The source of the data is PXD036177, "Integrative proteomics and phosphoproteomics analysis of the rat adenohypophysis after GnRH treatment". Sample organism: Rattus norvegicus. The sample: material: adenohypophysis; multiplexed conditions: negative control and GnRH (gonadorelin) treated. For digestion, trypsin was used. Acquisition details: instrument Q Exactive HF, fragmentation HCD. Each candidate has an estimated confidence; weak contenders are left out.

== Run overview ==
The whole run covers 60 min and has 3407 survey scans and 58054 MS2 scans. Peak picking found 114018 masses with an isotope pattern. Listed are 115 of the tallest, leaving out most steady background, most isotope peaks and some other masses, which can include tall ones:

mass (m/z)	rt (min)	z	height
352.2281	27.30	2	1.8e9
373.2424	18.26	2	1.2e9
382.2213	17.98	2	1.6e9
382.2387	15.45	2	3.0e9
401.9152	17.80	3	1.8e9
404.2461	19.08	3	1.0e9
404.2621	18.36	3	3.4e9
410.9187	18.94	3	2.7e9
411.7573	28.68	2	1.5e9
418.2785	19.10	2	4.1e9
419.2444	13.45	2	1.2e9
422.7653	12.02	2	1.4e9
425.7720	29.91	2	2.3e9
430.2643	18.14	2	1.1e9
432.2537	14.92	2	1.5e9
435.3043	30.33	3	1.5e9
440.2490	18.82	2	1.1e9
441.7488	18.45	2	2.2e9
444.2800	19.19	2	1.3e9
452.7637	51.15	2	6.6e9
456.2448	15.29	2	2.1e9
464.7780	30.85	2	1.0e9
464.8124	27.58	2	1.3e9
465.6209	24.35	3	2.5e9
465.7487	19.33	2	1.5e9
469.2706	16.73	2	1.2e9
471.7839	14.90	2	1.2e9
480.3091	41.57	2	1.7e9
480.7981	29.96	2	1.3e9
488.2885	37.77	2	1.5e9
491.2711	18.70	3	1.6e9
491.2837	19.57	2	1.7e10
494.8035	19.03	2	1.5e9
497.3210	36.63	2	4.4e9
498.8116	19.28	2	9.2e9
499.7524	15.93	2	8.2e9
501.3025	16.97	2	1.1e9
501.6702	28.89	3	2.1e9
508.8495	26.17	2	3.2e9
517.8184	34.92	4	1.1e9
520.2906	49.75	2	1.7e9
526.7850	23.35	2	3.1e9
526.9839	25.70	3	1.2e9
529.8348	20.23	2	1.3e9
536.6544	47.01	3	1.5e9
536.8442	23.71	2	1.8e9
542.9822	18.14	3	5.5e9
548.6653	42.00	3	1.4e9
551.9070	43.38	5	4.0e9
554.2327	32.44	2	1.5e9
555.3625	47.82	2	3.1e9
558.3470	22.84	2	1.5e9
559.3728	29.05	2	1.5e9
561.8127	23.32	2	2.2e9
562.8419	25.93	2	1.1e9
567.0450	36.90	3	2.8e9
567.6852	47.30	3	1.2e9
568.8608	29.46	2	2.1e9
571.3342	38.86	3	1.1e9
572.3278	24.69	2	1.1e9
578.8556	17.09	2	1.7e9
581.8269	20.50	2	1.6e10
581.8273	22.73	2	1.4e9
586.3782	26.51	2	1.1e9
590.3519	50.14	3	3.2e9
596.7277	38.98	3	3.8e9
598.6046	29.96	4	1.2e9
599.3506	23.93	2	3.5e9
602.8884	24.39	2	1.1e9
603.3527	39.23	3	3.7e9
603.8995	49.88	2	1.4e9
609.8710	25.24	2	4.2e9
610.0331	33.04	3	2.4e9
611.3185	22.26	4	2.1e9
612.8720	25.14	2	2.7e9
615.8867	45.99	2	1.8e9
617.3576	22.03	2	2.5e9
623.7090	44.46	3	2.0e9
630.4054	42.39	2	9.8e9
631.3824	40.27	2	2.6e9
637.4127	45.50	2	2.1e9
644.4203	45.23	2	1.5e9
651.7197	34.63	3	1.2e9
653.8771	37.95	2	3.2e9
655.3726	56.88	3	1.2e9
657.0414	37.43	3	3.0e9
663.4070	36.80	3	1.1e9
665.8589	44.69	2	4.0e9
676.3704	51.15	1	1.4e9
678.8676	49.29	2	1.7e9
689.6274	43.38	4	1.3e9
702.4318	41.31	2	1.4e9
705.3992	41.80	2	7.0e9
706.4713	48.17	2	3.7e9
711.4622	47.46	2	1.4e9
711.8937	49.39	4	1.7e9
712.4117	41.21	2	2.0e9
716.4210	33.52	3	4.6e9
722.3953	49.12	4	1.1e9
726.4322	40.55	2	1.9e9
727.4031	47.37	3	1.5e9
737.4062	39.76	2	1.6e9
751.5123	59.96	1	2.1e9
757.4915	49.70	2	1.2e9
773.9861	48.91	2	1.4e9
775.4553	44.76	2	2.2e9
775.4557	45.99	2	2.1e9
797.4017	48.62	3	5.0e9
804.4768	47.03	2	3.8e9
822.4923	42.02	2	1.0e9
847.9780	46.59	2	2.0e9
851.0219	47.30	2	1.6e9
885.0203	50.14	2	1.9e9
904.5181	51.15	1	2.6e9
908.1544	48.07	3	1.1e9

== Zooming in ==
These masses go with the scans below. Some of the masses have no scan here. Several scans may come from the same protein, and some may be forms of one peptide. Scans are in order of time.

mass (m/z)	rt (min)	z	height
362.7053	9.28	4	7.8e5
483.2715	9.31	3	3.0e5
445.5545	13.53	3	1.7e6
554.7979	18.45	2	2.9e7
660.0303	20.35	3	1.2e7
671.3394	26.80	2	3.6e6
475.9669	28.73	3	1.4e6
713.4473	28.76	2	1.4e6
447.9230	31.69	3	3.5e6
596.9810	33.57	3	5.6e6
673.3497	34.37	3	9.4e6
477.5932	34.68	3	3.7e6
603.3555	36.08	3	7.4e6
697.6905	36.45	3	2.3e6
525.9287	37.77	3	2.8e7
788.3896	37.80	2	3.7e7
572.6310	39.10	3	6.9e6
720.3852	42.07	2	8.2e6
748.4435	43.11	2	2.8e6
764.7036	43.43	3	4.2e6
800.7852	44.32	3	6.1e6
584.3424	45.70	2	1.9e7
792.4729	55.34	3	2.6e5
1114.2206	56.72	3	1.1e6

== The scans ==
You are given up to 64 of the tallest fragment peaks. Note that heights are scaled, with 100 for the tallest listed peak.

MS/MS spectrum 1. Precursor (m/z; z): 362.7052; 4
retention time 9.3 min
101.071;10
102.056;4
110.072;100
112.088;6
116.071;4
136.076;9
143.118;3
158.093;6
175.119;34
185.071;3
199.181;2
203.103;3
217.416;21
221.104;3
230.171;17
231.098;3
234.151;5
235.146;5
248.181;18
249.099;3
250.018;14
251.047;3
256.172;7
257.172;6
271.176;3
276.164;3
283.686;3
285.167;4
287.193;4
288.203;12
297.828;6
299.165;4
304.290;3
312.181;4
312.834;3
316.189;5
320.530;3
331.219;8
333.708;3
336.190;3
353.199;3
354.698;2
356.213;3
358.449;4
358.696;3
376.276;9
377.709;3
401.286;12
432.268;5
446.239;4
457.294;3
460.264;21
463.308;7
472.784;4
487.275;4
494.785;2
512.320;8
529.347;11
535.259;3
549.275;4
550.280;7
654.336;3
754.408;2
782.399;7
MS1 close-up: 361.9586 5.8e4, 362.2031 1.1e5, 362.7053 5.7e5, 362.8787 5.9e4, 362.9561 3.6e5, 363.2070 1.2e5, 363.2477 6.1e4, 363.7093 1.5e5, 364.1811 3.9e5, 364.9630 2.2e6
Peptide: (+229.16)-TEHGQHQLLR
Assignment confidence: high
Fragment annotation: 101.071: imm(Q), 102.056: imm(E), 110.072: imm(H), 112.088: imm(R-NH3), 158.093: y1-NH3, 175.119: y1, 230.171: cleaved tag, 271.176: y2-NH3, 288.203: y2, 299.165: b3 2+, 331.219: b1, 333.708: y5 2+, 358.449: precursor-NH3 4+, 358.696: precursor-NH3 4+ isotope, 401.286: y3, 432.268: a2, 460.264: b2, 494.785: y8 2+, 512.320: y4-NH3, 529.347: y4, 654.336: b4, 754.408: a5, 782.399: b5

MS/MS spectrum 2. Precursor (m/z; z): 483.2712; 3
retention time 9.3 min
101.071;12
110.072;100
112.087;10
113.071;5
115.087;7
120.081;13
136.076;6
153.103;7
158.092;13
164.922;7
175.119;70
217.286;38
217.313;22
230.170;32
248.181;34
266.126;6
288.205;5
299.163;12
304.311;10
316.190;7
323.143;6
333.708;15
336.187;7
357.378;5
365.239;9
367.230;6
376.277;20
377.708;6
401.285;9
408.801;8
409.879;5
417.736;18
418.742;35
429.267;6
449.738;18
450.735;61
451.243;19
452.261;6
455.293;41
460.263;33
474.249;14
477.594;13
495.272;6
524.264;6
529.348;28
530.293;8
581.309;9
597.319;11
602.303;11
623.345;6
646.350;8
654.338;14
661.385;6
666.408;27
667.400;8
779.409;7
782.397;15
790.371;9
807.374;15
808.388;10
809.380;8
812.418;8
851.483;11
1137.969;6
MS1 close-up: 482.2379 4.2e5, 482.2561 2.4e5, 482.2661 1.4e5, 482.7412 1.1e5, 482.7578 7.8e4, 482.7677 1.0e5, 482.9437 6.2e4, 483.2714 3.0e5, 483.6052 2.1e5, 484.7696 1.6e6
Same neutral mass as scan 1, in a different charge state and at about the same time. Recurring here: that scan's b3 2+, b4, b5, y1, y2, y3, y4 and y5 2+.
Peptide: (+229.16)-TEHGQHQLLR
Assignment confidence: high
Fragment annotation: 101.071: imm(Q), 110.072: imm(H), 112.087: imm(R-NH3), 158.092: y1-NH3, 175.119: y1, 230.170: cleaved tag, 288.205: y2, 299.163: b3 2+, 333.708: y5 2+, 401.285: y3, 417.736: y7-NH3 2+, 460.263: b2, 477.594: precursor-NH3 3+, 524.264: b7 2+, 529.348: y4, 597.319: b3, 654.338: b4, 666.408: y5, 782.397: b5, 851.483: y7

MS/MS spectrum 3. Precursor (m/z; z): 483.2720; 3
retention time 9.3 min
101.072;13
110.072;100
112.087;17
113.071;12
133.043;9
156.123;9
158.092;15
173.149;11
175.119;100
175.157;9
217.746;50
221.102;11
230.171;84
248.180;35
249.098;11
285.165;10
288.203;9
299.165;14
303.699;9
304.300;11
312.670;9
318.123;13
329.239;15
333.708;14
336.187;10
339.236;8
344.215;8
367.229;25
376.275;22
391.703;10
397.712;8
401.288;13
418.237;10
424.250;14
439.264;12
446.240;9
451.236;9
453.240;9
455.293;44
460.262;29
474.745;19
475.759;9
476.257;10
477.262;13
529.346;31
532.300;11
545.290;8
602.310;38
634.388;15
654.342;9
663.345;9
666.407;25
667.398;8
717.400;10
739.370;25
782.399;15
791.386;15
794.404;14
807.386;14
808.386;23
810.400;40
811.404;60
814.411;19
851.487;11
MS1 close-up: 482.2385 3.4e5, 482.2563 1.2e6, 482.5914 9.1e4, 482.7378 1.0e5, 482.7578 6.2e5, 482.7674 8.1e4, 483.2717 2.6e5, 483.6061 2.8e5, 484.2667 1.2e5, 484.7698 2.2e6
The same precursor as scan 2 and at about the same time. The peaks in common include that scan's b5, y1, y2, y3, y4, y5, y5 2+ and y7.
Peptide: (+229.16)-TEHGQHQLLR
Assignment confidence: high
Fragment annotation: 101.072: imm(Q), 110.072: imm(H), 112.087: imm(R-NH3), 158.092: y1-NH3, 175.119: y1, 230.171: cleaved tag, 288.203: y2, 299.165: b3 2+, 333.708: y5 2+, 391.703: b5 2+, 401.288: y3, 460.262: b2, 477.262: precursor-H2O 3+, 529.346: y4, 654.342: b4, 666.407: y5, 782.399: b5, 851.487: y7

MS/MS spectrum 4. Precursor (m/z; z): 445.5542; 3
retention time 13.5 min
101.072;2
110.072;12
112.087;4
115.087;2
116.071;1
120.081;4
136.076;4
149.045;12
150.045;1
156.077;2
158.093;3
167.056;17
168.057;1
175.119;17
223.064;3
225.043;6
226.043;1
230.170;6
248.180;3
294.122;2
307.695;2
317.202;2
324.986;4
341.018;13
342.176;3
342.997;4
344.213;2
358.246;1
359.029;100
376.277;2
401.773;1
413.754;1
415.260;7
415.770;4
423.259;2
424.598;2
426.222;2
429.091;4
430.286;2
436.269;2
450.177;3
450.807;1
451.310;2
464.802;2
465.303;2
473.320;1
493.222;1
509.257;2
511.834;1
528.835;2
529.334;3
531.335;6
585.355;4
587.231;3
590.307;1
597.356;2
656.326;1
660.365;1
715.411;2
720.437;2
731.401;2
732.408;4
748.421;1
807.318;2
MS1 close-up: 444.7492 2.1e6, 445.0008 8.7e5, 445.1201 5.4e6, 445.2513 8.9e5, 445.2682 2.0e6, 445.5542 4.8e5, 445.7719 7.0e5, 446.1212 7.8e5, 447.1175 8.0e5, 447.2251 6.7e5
Peptide: (+229.16)-NALGYHC(+57.02)DR
Assignment confidence: high
Fragment annotation: 110.072: imm(H), 112.087: imm(R-NH3), 136.076: imm(Y), 158.093: y1-NH3, 175.119: y1, 230.170: cleaved tag, 294.122: y4 2+, 344.213: b1, 450.177: y3, 585.355: b4, 587.231: y4, 731.401: b5-NH3, 748.421: b5, 807.318: y6

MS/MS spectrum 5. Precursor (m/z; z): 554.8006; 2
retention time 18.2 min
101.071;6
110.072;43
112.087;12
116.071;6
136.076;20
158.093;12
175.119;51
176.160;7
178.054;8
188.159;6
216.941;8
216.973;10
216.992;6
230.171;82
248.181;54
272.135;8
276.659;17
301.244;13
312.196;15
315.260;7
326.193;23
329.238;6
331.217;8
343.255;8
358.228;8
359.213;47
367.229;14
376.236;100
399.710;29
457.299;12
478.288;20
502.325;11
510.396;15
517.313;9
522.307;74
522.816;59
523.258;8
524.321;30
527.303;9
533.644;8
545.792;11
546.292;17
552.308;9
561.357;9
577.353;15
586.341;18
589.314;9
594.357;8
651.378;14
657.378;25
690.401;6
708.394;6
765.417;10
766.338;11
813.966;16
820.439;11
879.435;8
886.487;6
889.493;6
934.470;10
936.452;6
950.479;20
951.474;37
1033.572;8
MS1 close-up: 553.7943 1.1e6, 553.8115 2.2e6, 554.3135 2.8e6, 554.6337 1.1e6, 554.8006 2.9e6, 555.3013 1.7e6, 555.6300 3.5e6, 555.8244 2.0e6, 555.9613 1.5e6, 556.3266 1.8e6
Peptide: (+229.16)-LNEAYNR
Assignment confidence: high
Fragment annotation: 112.087: imm(R-NH3), 136.076: imm(Y), 158.093: y1-NH3, 175.119: y1, 230.171: cleaved tag, 272.135: y2-NH3, 315.260: a1, 343.255: b1, 457.299: b2, 523.258: y4, 545.792: precursor-H2O 2+, 546.292: precursor-NH3 2+, 586.341: b3, 657.378: b4, 766.338: y6, 820.439: b5

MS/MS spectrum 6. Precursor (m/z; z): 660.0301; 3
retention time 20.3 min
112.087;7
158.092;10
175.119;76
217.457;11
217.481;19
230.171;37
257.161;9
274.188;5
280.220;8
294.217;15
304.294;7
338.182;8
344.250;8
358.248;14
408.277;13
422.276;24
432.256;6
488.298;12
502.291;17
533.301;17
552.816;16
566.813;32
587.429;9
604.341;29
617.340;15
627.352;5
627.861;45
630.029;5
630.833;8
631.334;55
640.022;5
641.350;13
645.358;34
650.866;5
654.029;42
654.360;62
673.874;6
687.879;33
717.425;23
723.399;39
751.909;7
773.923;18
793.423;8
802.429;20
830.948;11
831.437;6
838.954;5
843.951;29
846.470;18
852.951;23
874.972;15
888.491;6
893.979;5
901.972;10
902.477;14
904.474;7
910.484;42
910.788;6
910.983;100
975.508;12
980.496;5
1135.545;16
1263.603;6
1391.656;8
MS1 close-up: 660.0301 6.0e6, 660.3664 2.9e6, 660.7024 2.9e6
Peptide: (+229.16)-K(+229.16)QQC(+57.02)EELATGTVR
Assignment confidence: high
Fragment annotation: 112.087: imm(R-NH3), 158.092: y1-NH3, 175.119: y1, 230.171: cleaved tag, 257.161: y2-NH3, 274.188: y2, 294.217: b1 2+, 358.248: b2 2+, 422.276: b3 2+, 432.256: y4, 502.291: b4 2+, 533.301: y5, 566.813: b5 2+, 587.429: b1, 604.341: y6, 631.334: b6 2+, 654.029: precursor-H2O 3+, 654.360: precursor-NH3 3+, 687.879: b7 2+, 717.425: y7, 723.399: b8 2+, 773.923: b9 2+, 793.423: b10-H2O 2+, 802.429: b10 2+, 843.951: b11-H2O 2+, 846.470: y8, 852.951: b11 2+, 893.979: b12-NH3 2+, 902.477: b12 2+, 975.508: y9, 1135.545: y10, 1263.603: y11, 1391.656: y12

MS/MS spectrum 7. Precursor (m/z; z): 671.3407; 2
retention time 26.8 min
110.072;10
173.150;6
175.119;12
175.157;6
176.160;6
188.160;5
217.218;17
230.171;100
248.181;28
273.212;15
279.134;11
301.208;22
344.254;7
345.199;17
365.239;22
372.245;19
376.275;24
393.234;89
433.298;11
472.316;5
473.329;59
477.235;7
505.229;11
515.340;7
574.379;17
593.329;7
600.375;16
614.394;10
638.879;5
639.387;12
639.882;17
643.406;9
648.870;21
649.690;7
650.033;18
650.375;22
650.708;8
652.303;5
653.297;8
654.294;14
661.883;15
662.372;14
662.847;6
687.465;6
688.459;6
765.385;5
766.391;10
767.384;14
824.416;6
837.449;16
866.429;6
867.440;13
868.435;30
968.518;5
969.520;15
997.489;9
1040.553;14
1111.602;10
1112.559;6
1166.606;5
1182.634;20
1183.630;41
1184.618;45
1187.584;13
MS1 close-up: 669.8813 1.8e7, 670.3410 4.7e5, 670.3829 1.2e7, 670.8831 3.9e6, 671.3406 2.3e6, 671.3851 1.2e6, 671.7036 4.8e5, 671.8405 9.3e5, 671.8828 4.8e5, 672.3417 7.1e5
Peptide: (+229.16)-DC(+57.02)PFC(+57.02)GK(+229.16)
Assignment confidence: fairly high
Fragment annotation: 230.171: cleaved tag, 345.199: b1, 376.275: y1, 433.298: y2, 477.235: a2, 505.229: b2, 593.329: y3, 837.449: y5, 997.489: y6

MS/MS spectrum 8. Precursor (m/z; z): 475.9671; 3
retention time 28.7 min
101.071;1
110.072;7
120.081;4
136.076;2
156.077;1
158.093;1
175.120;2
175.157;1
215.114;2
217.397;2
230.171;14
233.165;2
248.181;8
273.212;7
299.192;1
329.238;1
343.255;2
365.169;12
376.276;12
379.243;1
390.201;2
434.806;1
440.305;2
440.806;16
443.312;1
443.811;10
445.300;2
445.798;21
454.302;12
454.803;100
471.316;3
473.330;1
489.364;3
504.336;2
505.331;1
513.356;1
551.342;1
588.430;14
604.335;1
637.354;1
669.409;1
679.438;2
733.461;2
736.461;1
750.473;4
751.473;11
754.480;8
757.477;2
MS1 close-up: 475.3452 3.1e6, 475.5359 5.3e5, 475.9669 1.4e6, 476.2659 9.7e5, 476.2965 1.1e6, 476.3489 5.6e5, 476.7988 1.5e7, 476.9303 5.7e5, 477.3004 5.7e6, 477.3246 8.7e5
Peptide: (+229.16)-LQPTPGVQK(+229.16)
Assignment confidence: fairly high
Fragment annotation: 101.071: imm(Q), 230.171: cleaved tag, 343.255: b1, 376.276: y1, 379.243: y5 2+, 471.316: b2, 504.336: y2, 551.342: b3-NH3, 669.409: b4, 757.477: y5

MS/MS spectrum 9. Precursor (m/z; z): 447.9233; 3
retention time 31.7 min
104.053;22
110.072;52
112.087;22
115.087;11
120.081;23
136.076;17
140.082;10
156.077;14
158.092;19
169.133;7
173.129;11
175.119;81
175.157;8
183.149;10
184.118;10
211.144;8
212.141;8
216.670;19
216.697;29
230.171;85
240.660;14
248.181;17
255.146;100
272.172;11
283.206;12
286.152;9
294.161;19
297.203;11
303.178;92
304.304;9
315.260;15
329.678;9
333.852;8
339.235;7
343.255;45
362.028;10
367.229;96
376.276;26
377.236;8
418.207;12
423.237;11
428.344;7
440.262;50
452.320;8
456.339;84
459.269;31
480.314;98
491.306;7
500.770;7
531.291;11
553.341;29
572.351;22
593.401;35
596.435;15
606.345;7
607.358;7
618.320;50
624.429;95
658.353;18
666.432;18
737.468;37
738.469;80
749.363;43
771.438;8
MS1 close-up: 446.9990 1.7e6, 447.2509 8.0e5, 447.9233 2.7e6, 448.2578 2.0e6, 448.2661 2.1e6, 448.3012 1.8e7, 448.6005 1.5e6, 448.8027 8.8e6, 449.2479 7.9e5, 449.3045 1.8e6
Peptide: (+229.16)-HLLMSIDQR
Assignment confidence: high
Fragment annotation: 104.053: imm(M), 110.072: imm(H), 112.087: imm(R-NH3), 158.092: y1-NH3, 175.119: y1, 184.118: b1 2+, 230.171: cleaved tag, 240.660: b2 2+, 286.152: y2-NH3, 297.203: b3 2+, 303.178: y2, 339.235: a1, 367.229: b1, 418.207: y3, 452.320: a2, 480.314: b2, 531.291: y4, 593.401: b3, 618.320: y5, 749.363: y6

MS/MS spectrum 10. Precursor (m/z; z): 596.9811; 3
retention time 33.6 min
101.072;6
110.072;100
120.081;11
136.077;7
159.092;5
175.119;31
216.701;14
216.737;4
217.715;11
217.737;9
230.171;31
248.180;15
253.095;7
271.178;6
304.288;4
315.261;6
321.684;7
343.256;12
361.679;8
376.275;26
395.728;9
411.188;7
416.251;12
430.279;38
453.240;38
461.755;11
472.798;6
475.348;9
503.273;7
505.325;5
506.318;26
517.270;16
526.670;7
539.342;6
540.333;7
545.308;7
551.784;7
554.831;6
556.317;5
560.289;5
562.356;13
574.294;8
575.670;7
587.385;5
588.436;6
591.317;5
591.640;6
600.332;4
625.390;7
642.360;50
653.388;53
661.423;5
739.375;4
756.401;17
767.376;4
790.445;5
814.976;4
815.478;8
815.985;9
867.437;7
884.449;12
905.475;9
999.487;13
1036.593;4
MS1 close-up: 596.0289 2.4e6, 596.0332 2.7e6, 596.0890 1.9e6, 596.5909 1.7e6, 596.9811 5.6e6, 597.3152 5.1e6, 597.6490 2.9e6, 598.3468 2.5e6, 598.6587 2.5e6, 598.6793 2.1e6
Peptide: (+229.16)-IYFHDQNPDAALR
Assignment confidence: high
Fragment annotation: 101.072: imm(Q), 110.072: imm(H), 120.081: imm(F), 136.077: imm(Y), 175.119: y1, 230.171: cleaved tag, 253.095: int HD, 271.178: y2-NH3, 315.261: a1, 321.684: y6 2+, 343.256: b1, 395.728: b4 2+, 430.279: y4, 453.240: b5 2+, 506.318: b2, 517.270: b6 2+, 545.308: y5, 574.294: b7 2+, 625.390: a3, 642.360: y6, 653.388: b3, 739.375: y7-NH3, 756.401: y7, 790.445: b4, 867.437: y8-NH3, 905.475: b5, 999.487: y9

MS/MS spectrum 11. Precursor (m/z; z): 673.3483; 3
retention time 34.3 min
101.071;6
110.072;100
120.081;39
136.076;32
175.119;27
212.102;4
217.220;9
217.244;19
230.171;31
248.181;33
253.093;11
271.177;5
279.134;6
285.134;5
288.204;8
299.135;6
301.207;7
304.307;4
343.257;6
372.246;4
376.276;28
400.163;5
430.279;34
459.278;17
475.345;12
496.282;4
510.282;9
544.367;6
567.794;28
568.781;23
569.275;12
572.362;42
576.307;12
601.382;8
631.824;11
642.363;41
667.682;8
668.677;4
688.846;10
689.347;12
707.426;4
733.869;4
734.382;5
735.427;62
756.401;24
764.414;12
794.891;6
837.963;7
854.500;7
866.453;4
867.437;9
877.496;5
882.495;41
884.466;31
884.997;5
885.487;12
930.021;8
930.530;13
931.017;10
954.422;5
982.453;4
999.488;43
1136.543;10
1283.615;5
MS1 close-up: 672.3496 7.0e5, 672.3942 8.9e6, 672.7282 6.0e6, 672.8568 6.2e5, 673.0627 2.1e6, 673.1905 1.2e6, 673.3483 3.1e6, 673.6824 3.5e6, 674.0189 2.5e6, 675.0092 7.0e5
Against scan 10, this peptide measures about 229.10 Da heavier. Recurring here: scan 10's y1, y4, y6, y7 and y9. Shifted by that mass, divided by the ion's charge: scan 10's b1 to 572.362 (b4 here), b2 to 735.427 (b5 here), b3 to 882.495 (b6 here), b4 2+ to 510.282 (b7 2+ here), b5 2+ to 567.794 (b8 2+ here).
Peptide: (+229.16)-AASIYFHDQNPDAALR
Assignment confidence: high
Fragment annotation: 101.071: imm(Q), 110.072: imm(H), 120.081: imm(F), 136.076: imm(Y), 175.119: y1, 212.102: int NP, 230.171: cleaved tag, 253.093: int HD, 271.177: y2-NH3, 285.134: int FH, 288.204: y2, 301.207: b1, 372.246: b2, 400.163: int FHD, 430.279: y4, 459.278: b3, 510.282: b7 2+, 544.367: a4, 567.794: b8 2+, 568.781: y10 2+, 572.362: b4, 631.824: b9 2+, 642.363: y6, 688.846: b10 2+, 689.347: b10 2+ isotope, 707.426: a5, 735.427: b5, 756.401: y7, 794.891: b12 2+, 854.500: a6, 866.453: y8-H2O, 867.437: y8-NH3, 882.495: b6, 884.466: y8, 982.453: y9-NH3, 999.488: y9, 1136.543: y10, 1283.615: y11

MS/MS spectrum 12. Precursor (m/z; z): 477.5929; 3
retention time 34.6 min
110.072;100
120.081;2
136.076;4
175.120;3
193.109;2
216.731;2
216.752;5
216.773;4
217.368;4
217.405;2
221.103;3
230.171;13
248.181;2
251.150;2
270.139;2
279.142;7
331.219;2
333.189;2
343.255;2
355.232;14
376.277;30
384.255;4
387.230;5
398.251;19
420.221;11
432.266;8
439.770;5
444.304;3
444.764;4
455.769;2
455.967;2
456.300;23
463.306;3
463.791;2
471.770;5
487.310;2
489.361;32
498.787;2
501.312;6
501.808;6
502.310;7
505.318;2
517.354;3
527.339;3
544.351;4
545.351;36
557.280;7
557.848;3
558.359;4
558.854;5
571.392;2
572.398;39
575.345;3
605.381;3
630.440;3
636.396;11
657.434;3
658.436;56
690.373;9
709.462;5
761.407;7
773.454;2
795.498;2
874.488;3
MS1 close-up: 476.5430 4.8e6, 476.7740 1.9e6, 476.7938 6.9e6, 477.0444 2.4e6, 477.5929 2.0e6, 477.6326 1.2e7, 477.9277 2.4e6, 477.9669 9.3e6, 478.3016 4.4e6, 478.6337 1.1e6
Peptide: (+229.16)-TIMDALHSASR
Assignment confidence: high
Fragment annotation: 110.072: imm(H), 175.120: y1, 230.171: cleaved tag, 270.139: y5-H2O 2+, 279.142: y5 2+, 331.219: b1, 333.189: y3, 420.221: y4, 444.304: b2, 557.280: y5, 575.345: b3, 690.373: b4, 761.407: b5, 874.488: b6

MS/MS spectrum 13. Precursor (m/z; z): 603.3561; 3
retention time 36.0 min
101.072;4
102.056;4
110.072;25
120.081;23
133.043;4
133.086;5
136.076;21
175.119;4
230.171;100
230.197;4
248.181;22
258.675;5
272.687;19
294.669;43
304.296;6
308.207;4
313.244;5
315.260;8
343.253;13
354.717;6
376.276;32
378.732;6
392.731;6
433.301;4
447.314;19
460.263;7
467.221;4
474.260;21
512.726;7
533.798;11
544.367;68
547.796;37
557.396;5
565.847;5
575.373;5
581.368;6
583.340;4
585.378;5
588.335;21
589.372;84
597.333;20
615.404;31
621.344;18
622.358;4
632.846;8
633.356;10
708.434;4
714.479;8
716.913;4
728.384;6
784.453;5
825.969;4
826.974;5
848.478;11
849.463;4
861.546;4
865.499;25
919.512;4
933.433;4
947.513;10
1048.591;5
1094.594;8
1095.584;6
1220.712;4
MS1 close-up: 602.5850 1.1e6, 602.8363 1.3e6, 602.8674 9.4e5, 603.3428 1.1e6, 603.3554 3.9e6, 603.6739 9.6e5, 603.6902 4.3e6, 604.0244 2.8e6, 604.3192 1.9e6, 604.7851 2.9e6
Peptide: (+229.16)-RSDPVYFVAPAK(+229.16)
Assignment confidence: high
Fragment annotation: 120.081: imm(F), 136.076: imm(Y), 230.171: cleaved tag, 272.687: y3 2+, 294.669: b3 2+, 308.207: y4 2+, 376.276: y1, 392.731: b5 2+, 447.314: y2, 474.260: b6 2+, 544.367: y3, 547.796: b7 2+, 588.335: b3, 597.333: b8 2+, 615.404: y4, 632.846: b9 2+, 714.479: y5, 784.453: b5, 861.546: y6, 947.513: b6, 1094.594: b7, 1220.712: y9

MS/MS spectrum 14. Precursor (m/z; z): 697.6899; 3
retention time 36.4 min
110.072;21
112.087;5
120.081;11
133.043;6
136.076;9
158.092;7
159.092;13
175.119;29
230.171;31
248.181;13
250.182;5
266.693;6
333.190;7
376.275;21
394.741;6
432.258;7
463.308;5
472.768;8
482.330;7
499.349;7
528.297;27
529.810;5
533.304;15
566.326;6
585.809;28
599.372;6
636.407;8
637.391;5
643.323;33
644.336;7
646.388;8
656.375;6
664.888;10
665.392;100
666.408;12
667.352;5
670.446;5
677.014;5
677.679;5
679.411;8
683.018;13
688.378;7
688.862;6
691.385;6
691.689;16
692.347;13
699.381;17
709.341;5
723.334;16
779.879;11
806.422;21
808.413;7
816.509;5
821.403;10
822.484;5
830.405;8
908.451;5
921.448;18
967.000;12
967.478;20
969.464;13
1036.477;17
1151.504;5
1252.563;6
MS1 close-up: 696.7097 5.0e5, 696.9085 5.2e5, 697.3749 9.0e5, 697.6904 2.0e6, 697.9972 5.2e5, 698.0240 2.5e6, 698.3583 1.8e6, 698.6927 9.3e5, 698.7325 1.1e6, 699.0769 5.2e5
Peptide: (+229.16)-LRPGWTDDDC(+57.02)LTVGTR
Assignment confidence: high
Fragment annotation: 112.087: imm(R-NH3), 133.043: imm(C(cam)), 158.092: y1-NH3, 159.092: imm(W), 175.119: y1, 230.171: cleaved tag, 250.182: b2 2+, 333.190: y3, 432.258: y4, 482.330: b2-NH3, 528.297: b7 2+, 533.304: y5, 585.809: b8 2+, 636.407: b4-NH3, 643.323: b9 2+, 646.388: y6, 691.689: precursor-H2O 3+, 723.334: b10 2+, 779.879: b11 2+, 806.422: y7, 821.403: b12-H2O 2+, 822.484: b5-NH3, 830.405: b12 2+, 908.451: b14 2+, 921.448: y8, 1036.477: y9, 1151.504: y10, 1252.563: y11

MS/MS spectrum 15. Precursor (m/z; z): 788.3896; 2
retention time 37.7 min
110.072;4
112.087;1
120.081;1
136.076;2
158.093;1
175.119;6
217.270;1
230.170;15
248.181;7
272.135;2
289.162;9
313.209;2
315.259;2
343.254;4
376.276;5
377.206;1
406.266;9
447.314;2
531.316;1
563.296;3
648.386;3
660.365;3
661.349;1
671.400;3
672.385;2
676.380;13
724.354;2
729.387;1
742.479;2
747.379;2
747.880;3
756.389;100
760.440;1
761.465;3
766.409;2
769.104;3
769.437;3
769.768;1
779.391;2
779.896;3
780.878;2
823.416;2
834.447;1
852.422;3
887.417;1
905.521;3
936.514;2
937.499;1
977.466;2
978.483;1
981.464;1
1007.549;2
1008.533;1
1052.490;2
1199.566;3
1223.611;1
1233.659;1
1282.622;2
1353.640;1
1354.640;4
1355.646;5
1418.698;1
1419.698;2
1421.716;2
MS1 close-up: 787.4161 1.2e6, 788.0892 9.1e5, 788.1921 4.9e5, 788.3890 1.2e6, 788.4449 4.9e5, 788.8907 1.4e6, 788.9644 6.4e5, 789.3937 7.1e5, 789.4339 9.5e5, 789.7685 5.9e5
Peptide: (+229.16)-M(+15.99)FAEYLASENR
Assignment confidence: fairly high
Fragment annotation: 112.087: imm(R-NH3), 120.081: imm(F), 136.076: imm(Y), 158.093: y1-NH3, 175.119: y1, 230.170: cleaved tag, 272.135: y2-NH3, 289.162: y2, 377.206: b1, 531.316: b3-CH4SO, 724.354: b4, 756.389: precursor-CH4SO 2+, 823.416: b5-CH4SO, 852.422: y7, 887.417: b5, 981.464: y8, 1199.566: y10, 1223.611: b9-CH4SO

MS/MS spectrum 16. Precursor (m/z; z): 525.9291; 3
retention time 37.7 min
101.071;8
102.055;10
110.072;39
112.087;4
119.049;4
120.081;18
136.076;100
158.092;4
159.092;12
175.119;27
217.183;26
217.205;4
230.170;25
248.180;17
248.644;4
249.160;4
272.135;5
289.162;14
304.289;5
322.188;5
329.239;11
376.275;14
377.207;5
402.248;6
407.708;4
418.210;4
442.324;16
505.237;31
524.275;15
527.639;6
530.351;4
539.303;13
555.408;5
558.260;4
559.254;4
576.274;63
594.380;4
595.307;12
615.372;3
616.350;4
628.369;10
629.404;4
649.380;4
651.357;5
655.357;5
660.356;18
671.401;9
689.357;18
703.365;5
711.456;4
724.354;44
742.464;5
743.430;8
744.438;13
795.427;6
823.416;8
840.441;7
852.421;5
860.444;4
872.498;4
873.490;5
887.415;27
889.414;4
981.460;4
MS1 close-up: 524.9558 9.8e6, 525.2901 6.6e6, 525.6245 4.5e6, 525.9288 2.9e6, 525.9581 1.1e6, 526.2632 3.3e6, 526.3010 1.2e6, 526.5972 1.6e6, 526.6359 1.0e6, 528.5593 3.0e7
Same neutral mass as scan 15, in a different charge state and at about the same time. Recurring here: that scan's b1, b4, b5, y1, y2, y7 and y8.
Peptide: (+229.16)-M(+15.99)FAEYLASENR
Assignment confidence: high
Fragment annotation: 102.055: imm(E), 112.087: imm(R-NH3), 120.081: imm(F), 136.076: imm(Y), 158.092: y1-NH3, 175.119: y1, 230.170: cleaved tag, 272.135: y2-NH3, 289.162: y2, 377.207: b1, 418.210: y3, 505.237: y4, 524.275: b2, 558.260: y5-H2O, 559.254: y5-NH3, 576.274: y5, 595.307: b3, 660.356: b4-CH4SO, 689.357: y6, 724.354: b4, 823.416: b5-CH4SO, 852.421: y7, 887.415: b5, 981.460: y8

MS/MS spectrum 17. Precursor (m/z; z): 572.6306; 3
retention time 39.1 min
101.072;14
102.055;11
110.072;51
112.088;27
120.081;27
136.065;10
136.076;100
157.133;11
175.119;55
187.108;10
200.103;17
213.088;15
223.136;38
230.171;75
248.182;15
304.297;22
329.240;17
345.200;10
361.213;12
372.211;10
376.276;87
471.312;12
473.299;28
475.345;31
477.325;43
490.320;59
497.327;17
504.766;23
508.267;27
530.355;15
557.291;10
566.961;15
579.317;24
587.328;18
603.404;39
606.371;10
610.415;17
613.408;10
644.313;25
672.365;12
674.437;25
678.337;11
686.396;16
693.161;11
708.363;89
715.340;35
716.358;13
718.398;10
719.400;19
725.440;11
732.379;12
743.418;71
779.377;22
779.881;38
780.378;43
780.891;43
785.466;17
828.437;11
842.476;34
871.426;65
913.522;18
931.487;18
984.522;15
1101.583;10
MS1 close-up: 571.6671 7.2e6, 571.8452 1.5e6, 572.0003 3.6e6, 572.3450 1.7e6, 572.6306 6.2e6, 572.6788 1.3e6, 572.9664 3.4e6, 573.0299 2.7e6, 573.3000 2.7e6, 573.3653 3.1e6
Peptide: (+229.16)-MFAEYLASENRR
Assignment confidence: high
Fragment annotation: 102.055: imm(E), 112.088: imm(R-NH3), 120.081: imm(F), 136.076: imm(Y), 175.119: y1, 223.136: y3 2+, 230.171: cleaved tag, 361.213: b1, 504.766: y8 2+, 566.961: precursor-NH3 3+, 579.317: b3, 644.313: y5-NH3, 678.337: y11 2+, 708.363: b4, 715.340: y6-NH3, 732.379: y6, 828.437: y7-NH3, 871.426: b5, 984.522: b6

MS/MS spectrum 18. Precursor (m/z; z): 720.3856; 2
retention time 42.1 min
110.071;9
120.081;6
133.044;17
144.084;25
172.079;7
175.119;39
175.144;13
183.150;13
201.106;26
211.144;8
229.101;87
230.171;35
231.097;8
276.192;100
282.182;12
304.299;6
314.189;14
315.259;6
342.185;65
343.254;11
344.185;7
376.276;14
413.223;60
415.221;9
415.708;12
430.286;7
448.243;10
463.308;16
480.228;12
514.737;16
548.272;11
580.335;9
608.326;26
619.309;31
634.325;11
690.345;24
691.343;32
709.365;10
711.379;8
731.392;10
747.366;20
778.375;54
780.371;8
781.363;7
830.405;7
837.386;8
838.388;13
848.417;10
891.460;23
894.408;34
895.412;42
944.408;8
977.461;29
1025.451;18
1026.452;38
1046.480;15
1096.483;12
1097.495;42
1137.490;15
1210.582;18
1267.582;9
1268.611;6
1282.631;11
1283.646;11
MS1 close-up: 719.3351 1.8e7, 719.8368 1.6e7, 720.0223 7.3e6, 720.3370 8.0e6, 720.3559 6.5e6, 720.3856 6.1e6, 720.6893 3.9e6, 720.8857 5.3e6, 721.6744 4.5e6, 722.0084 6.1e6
Peptide: (+229.16)-ISWDMDSK(+229.16)
Assignment confidence: fairly high
Fragment annotation: 230.171: cleaved tag, 315.259: a1, 343.254: b1, 376.276: y1, 430.286: b2, 463.308: y2, 711.379: precursor-H2O 2+, 731.392: b4, 977.461: b6, 1046.480: b7-H2O

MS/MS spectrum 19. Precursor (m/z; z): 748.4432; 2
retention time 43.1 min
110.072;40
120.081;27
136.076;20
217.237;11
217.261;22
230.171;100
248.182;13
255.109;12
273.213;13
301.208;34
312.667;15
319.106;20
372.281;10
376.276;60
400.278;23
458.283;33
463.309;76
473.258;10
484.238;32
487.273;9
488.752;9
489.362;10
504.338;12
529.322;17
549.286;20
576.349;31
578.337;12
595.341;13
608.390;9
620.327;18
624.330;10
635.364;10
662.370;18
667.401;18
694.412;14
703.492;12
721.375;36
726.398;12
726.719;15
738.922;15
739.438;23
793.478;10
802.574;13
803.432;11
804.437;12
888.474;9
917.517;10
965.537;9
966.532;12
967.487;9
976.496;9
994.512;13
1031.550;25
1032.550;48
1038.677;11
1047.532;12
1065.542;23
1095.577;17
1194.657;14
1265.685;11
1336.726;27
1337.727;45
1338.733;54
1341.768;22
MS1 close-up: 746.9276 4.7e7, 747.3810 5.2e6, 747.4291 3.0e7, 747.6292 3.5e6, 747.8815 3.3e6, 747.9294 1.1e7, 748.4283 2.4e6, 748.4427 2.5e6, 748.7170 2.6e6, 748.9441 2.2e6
Peptide: unidentified

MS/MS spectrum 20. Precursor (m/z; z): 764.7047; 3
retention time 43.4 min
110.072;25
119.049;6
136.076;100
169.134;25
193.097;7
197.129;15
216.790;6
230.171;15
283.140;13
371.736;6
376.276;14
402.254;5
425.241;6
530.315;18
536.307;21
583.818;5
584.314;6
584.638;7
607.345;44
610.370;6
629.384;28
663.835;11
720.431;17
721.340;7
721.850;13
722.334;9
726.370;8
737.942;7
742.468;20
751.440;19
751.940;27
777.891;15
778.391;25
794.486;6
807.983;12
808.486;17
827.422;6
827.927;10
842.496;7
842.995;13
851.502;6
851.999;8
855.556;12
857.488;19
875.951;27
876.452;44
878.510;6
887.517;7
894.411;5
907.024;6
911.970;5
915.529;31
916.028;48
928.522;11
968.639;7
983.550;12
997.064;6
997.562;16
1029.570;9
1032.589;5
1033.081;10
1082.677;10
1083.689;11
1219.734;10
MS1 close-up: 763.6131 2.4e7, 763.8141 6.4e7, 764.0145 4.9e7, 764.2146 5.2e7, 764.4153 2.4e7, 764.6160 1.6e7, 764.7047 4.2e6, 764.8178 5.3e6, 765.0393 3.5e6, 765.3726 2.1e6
Peptide: (+229.16)-N(+0.98)AFYIGSYQQC(+57.02)INEAQR
Assignment confidence: low
Alternatives: (+229.16)-EQDMDGSLNRC(+57.02)SPGDLLR (very low)
Fragment annotation for the first candidate: 136.076: imm(Y), 230.171: cleaved tag, 726.370: b4

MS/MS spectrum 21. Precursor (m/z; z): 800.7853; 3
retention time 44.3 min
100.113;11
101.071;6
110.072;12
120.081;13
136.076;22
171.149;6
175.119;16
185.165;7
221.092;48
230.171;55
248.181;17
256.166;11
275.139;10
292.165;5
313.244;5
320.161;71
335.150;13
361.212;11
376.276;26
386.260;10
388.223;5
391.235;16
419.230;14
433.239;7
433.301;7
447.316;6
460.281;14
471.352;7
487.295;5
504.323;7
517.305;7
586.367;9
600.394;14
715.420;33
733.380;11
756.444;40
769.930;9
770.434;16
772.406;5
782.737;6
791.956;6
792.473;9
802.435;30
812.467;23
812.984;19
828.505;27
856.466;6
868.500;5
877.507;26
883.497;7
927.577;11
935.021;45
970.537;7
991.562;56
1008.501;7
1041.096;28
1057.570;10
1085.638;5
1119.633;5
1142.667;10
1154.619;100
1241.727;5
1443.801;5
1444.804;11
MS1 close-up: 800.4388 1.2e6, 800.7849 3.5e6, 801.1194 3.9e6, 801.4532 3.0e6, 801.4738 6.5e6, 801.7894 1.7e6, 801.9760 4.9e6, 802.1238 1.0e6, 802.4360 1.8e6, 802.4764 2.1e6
Peptide: YGVVLDEIK(+229.16)PSSAPELQAVR
Assignment confidence: high
Fragment annotation: 101.071: imm(Q), 136.076: imm(Y), 175.119: y1, 221.092: b2, 230.171: cleaved tag, 256.166: int GVV, 292.165: a3, 320.161: b3, 391.235: a4, 419.230: b4, 471.352: int IK(+229.16), 586.367: y5, 600.394: int EIK(+229.16), 715.420: int DEIK(+229.16), 756.444: y12 2+, 812.467: y7, 812.984: y13 2+, 868.500: y14-H2O 2+, 877.507: y14 2+, 883.497: y8, 935.021: y15 2+, 970.537: y9, 991.562: y16 2+, 1041.096: y17 2+, 1057.570: y10, 1154.619: y11

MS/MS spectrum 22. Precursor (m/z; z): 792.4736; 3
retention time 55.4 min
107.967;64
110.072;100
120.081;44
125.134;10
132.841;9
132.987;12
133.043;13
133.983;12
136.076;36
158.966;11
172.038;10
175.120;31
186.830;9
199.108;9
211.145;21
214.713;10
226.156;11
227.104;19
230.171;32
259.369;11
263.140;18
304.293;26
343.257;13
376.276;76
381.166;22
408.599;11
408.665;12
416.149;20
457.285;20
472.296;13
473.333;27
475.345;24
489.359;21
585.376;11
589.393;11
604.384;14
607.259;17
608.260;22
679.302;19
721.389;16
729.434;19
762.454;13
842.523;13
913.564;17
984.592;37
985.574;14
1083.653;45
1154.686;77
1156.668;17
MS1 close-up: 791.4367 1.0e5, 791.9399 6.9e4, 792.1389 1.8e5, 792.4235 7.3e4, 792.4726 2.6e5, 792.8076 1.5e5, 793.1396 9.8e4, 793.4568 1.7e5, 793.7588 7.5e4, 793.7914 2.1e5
Peptide: (+229.16)-ELLGSIAAVHPEIISVLLDR selected as M+1
Assignment confidence: medium
Fragment annotation: 110.072: imm(H), 175.120: y1, 230.171: cleaved tag, 472.296: b2, 585.376: b3, 729.434: b5, 842.523: b6, 913.564: b7, 984.592: b8, 1083.653: b9, 1154.686: y10

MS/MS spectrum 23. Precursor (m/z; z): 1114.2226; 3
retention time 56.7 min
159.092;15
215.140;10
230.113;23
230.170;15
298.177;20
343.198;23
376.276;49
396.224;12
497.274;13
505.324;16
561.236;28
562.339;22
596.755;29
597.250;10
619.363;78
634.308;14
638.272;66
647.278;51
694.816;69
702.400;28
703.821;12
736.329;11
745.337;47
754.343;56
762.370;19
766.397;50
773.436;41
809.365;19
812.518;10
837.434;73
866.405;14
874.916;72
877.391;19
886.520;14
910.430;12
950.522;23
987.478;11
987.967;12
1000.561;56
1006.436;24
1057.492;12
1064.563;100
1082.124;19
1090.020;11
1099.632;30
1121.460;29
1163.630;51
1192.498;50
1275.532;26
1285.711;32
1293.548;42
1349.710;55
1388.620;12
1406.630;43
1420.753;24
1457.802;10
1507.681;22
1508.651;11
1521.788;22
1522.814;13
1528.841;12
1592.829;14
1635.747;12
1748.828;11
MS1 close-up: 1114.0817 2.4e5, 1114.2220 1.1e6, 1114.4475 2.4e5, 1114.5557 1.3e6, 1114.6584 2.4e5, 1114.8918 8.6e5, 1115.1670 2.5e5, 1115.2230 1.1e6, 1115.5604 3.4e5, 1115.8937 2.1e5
Peptide: (+229.16)-M(+15.99)QEQDEDATLTQLATAWVNLAM(+15.99)GGEK(+229.16)
Assignment confidence: high
Fragment annotation: 159.092: imm(W), 215.140: int TL, 230.113: int TQ, 230.170: cleaved tag, 343.198: int LTQ, 376.276: y1, 505.324: y2, 562.339: y3, 619.363: y4, 634.308: b3, 702.400: y5-CH4SO, 745.337: b4-NH3, 762.370: b4, 766.397: y5, 773.436: y6-CH4SO, 837.434: y6, 877.391: b5, 886.520: y7-CH4SO, 950.522: y7, 1000.561: y8-CH4SO, 1006.436: b6, 1064.563: y8, 1099.632: y9-CH4SO, 1121.460: b7, 1163.630: y9, 1192.498: b8, 1275.532: b9-H2O, 1285.711: y10-CH4SO, 1293.548: b9, 1349.710: y10, 1388.620: b10-H2O, 1406.630: b10, 1420.753: y11, 1457.802: y12-CH4SO, 1507.681: b11, 1521.788: y12, 1528.841: y13-CH4SO, 1592.829: y13, 1635.747: b12, 1748.828: b13

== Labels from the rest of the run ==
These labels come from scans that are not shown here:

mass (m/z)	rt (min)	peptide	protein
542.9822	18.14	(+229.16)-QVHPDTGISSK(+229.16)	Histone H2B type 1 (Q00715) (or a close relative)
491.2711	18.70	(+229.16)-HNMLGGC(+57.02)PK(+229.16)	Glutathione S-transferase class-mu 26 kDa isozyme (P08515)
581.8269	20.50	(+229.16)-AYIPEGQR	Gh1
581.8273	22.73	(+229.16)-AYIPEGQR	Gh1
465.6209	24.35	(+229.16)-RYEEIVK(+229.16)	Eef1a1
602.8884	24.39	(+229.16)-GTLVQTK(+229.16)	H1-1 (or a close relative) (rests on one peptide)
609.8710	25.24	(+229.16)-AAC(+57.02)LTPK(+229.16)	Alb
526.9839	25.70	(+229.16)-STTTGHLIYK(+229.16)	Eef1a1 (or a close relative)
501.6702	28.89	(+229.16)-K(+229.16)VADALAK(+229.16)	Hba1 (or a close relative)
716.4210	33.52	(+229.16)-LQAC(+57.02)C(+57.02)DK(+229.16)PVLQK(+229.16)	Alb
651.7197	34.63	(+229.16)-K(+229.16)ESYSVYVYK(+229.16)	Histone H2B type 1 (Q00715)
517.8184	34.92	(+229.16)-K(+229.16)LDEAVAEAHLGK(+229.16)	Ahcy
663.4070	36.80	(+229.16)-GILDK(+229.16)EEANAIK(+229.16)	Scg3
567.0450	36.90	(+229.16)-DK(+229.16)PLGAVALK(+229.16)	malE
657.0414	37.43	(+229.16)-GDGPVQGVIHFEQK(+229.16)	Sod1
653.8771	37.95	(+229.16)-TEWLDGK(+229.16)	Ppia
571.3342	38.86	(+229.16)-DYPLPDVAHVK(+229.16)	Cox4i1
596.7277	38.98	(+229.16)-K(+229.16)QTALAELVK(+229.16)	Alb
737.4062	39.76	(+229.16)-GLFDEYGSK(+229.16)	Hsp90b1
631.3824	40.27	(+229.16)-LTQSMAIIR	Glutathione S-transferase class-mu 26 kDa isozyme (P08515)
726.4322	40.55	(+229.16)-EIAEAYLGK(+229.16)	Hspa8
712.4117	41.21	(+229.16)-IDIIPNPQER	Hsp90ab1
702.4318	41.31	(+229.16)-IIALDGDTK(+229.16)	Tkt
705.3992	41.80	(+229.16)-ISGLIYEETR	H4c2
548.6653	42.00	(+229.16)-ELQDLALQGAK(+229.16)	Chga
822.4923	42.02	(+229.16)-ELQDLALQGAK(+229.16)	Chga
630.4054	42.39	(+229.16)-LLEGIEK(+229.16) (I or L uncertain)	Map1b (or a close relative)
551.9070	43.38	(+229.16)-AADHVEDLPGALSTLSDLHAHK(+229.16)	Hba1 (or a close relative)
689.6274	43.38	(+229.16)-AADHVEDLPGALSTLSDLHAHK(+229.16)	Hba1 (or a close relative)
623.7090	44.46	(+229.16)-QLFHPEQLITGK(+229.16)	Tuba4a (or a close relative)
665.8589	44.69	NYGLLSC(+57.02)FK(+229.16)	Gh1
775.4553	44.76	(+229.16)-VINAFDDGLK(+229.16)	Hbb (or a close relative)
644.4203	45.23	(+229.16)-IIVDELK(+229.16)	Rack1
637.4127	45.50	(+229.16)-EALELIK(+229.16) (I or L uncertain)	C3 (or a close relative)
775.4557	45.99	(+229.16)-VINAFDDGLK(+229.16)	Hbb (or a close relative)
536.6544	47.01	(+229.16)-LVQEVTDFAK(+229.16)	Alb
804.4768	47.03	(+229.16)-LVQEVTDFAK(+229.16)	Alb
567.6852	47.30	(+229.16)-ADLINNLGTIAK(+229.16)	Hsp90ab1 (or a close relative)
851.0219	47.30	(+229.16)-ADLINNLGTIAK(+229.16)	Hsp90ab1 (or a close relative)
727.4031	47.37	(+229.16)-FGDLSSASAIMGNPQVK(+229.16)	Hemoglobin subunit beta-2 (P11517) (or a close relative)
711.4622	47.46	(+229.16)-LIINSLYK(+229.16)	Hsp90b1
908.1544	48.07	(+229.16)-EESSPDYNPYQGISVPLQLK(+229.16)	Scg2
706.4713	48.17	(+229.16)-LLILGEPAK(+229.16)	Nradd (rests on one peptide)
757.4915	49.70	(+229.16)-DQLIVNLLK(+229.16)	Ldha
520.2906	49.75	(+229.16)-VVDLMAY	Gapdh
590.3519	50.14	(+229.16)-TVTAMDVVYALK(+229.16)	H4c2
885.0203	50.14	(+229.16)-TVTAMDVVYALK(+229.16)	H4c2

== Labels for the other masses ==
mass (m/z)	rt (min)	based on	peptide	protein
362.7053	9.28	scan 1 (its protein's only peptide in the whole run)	(+229.16)-TEHGQHQLLR	Gpatch2 (rests on one peptide)
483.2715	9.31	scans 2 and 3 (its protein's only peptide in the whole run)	(+229.16)-TEHGQHQLLR	Gpatch2 (rests on one peptide)
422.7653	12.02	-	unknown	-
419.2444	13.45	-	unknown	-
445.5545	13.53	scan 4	(+229.16)-NALGYHC(+57.02)DR	Epg5
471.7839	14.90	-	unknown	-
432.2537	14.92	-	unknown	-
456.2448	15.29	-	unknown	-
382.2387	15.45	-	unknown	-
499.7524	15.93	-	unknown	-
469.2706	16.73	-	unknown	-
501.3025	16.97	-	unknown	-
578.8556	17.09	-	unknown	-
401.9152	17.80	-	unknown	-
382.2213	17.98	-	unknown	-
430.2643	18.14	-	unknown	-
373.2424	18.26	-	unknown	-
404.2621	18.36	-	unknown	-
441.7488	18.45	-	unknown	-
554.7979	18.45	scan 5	(+229.16)-LNEAYNR	Ripk1
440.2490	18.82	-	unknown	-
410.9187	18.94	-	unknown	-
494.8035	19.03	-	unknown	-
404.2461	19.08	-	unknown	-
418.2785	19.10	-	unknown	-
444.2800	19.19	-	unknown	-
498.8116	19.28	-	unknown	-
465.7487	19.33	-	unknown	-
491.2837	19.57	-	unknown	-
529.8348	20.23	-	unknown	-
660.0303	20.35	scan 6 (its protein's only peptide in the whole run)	(+229.16)-K(+229.16)QQC(+57.02)EELATGTVR	Snx4 (rests on one peptide)
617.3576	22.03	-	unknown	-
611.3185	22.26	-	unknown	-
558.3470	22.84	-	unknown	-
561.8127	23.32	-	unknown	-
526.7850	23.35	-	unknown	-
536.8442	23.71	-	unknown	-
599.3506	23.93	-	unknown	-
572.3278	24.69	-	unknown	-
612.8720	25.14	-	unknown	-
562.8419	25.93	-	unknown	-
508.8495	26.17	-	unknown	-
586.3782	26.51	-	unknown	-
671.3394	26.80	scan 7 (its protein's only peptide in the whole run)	(+229.16)-DC(+57.02)PFC(+57.02)GK(+229.16)	Zfp219 (rests on one peptide)
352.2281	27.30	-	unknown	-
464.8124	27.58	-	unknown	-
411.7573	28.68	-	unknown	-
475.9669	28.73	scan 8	(+229.16)-LQPTPGVQK(+229.16)	Epg5
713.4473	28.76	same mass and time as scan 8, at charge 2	(+229.16)-LQPTPGVQK(+229.16)	Epg5
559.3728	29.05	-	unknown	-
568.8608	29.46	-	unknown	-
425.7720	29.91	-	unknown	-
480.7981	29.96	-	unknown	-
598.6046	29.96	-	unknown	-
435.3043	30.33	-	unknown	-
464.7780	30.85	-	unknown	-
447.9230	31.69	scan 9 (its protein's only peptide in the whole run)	(+229.16)-HLLMSIDQR	Mrps15 (rests on one peptide)
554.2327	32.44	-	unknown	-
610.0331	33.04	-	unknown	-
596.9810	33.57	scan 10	(+229.16)-IYFHDQNPDAALR	Cope
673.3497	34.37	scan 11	(+229.16)-AASIYFHDQNPDAALR	Cope
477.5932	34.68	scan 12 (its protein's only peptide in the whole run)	(+229.16)-TIMDALHSASR	Ift74 (rests on one peptide)
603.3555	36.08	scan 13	(+229.16)-RSDPVYFVAPAK(+229.16)	Lamc2
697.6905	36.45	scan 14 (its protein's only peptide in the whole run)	(+229.16)-LRPGWTDDDC(+57.02)LTVGTR	Tlcd3a (rests on one peptide)
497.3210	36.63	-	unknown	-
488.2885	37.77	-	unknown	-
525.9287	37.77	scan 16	(+229.16)-M(+15.99)FAEYLASENR	Cope
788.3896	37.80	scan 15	(+229.16)-M(+15.99)FAEYLASENR	Cope
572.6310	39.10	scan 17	(+229.16)-MFAEYLASENRR	Cope
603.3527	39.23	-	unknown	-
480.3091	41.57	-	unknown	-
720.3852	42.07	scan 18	(+229.16)-ISWDMDSK(+229.16)	Phyhipl
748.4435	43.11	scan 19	unknown	-
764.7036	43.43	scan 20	(+229.16)-N(+0.98)AFYIGSYQQC(+57.02)INEAQR (only a guess)	Cope, if the peptide is right
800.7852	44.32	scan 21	YGVVLDEIK(+229.16)PSSAPELQAVR	Cope
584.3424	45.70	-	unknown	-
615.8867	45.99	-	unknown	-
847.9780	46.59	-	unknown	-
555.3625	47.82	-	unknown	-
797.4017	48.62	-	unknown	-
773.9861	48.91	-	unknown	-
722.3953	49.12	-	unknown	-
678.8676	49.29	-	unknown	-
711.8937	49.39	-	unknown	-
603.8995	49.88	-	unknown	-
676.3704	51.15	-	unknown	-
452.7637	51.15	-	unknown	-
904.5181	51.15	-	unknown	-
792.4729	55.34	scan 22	(+229.16)-ELLGSIAAVHPEIISVLLDR selected as M+1 (uncertain)	Epg5, if the peptide is right
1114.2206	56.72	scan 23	(+229.16)-M(+15.99)QEQDEDATLTQLATAWVNLAM(+15.99)GGEK(+229.16)	Cope
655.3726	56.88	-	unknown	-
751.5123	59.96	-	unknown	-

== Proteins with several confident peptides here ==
- Scans 4 and 8: 2 peptides of Ectopic P-granules 5 autophagy tethering factor (Epg5, A0A0G2JZ84). These scans cover residues 1192-1200 and 1655-1663 of its 2575 residues. Scan 22 may belong here too.
- Scans 10, 11, 15, 16, 17, 21 and 23: 6 peptides of Coatomer subunit epsilon (Cope, A6KA59). These scans cover residues 66-97, 123-138 and 172-197 of its 340 residues. Scan 20 may belong here too.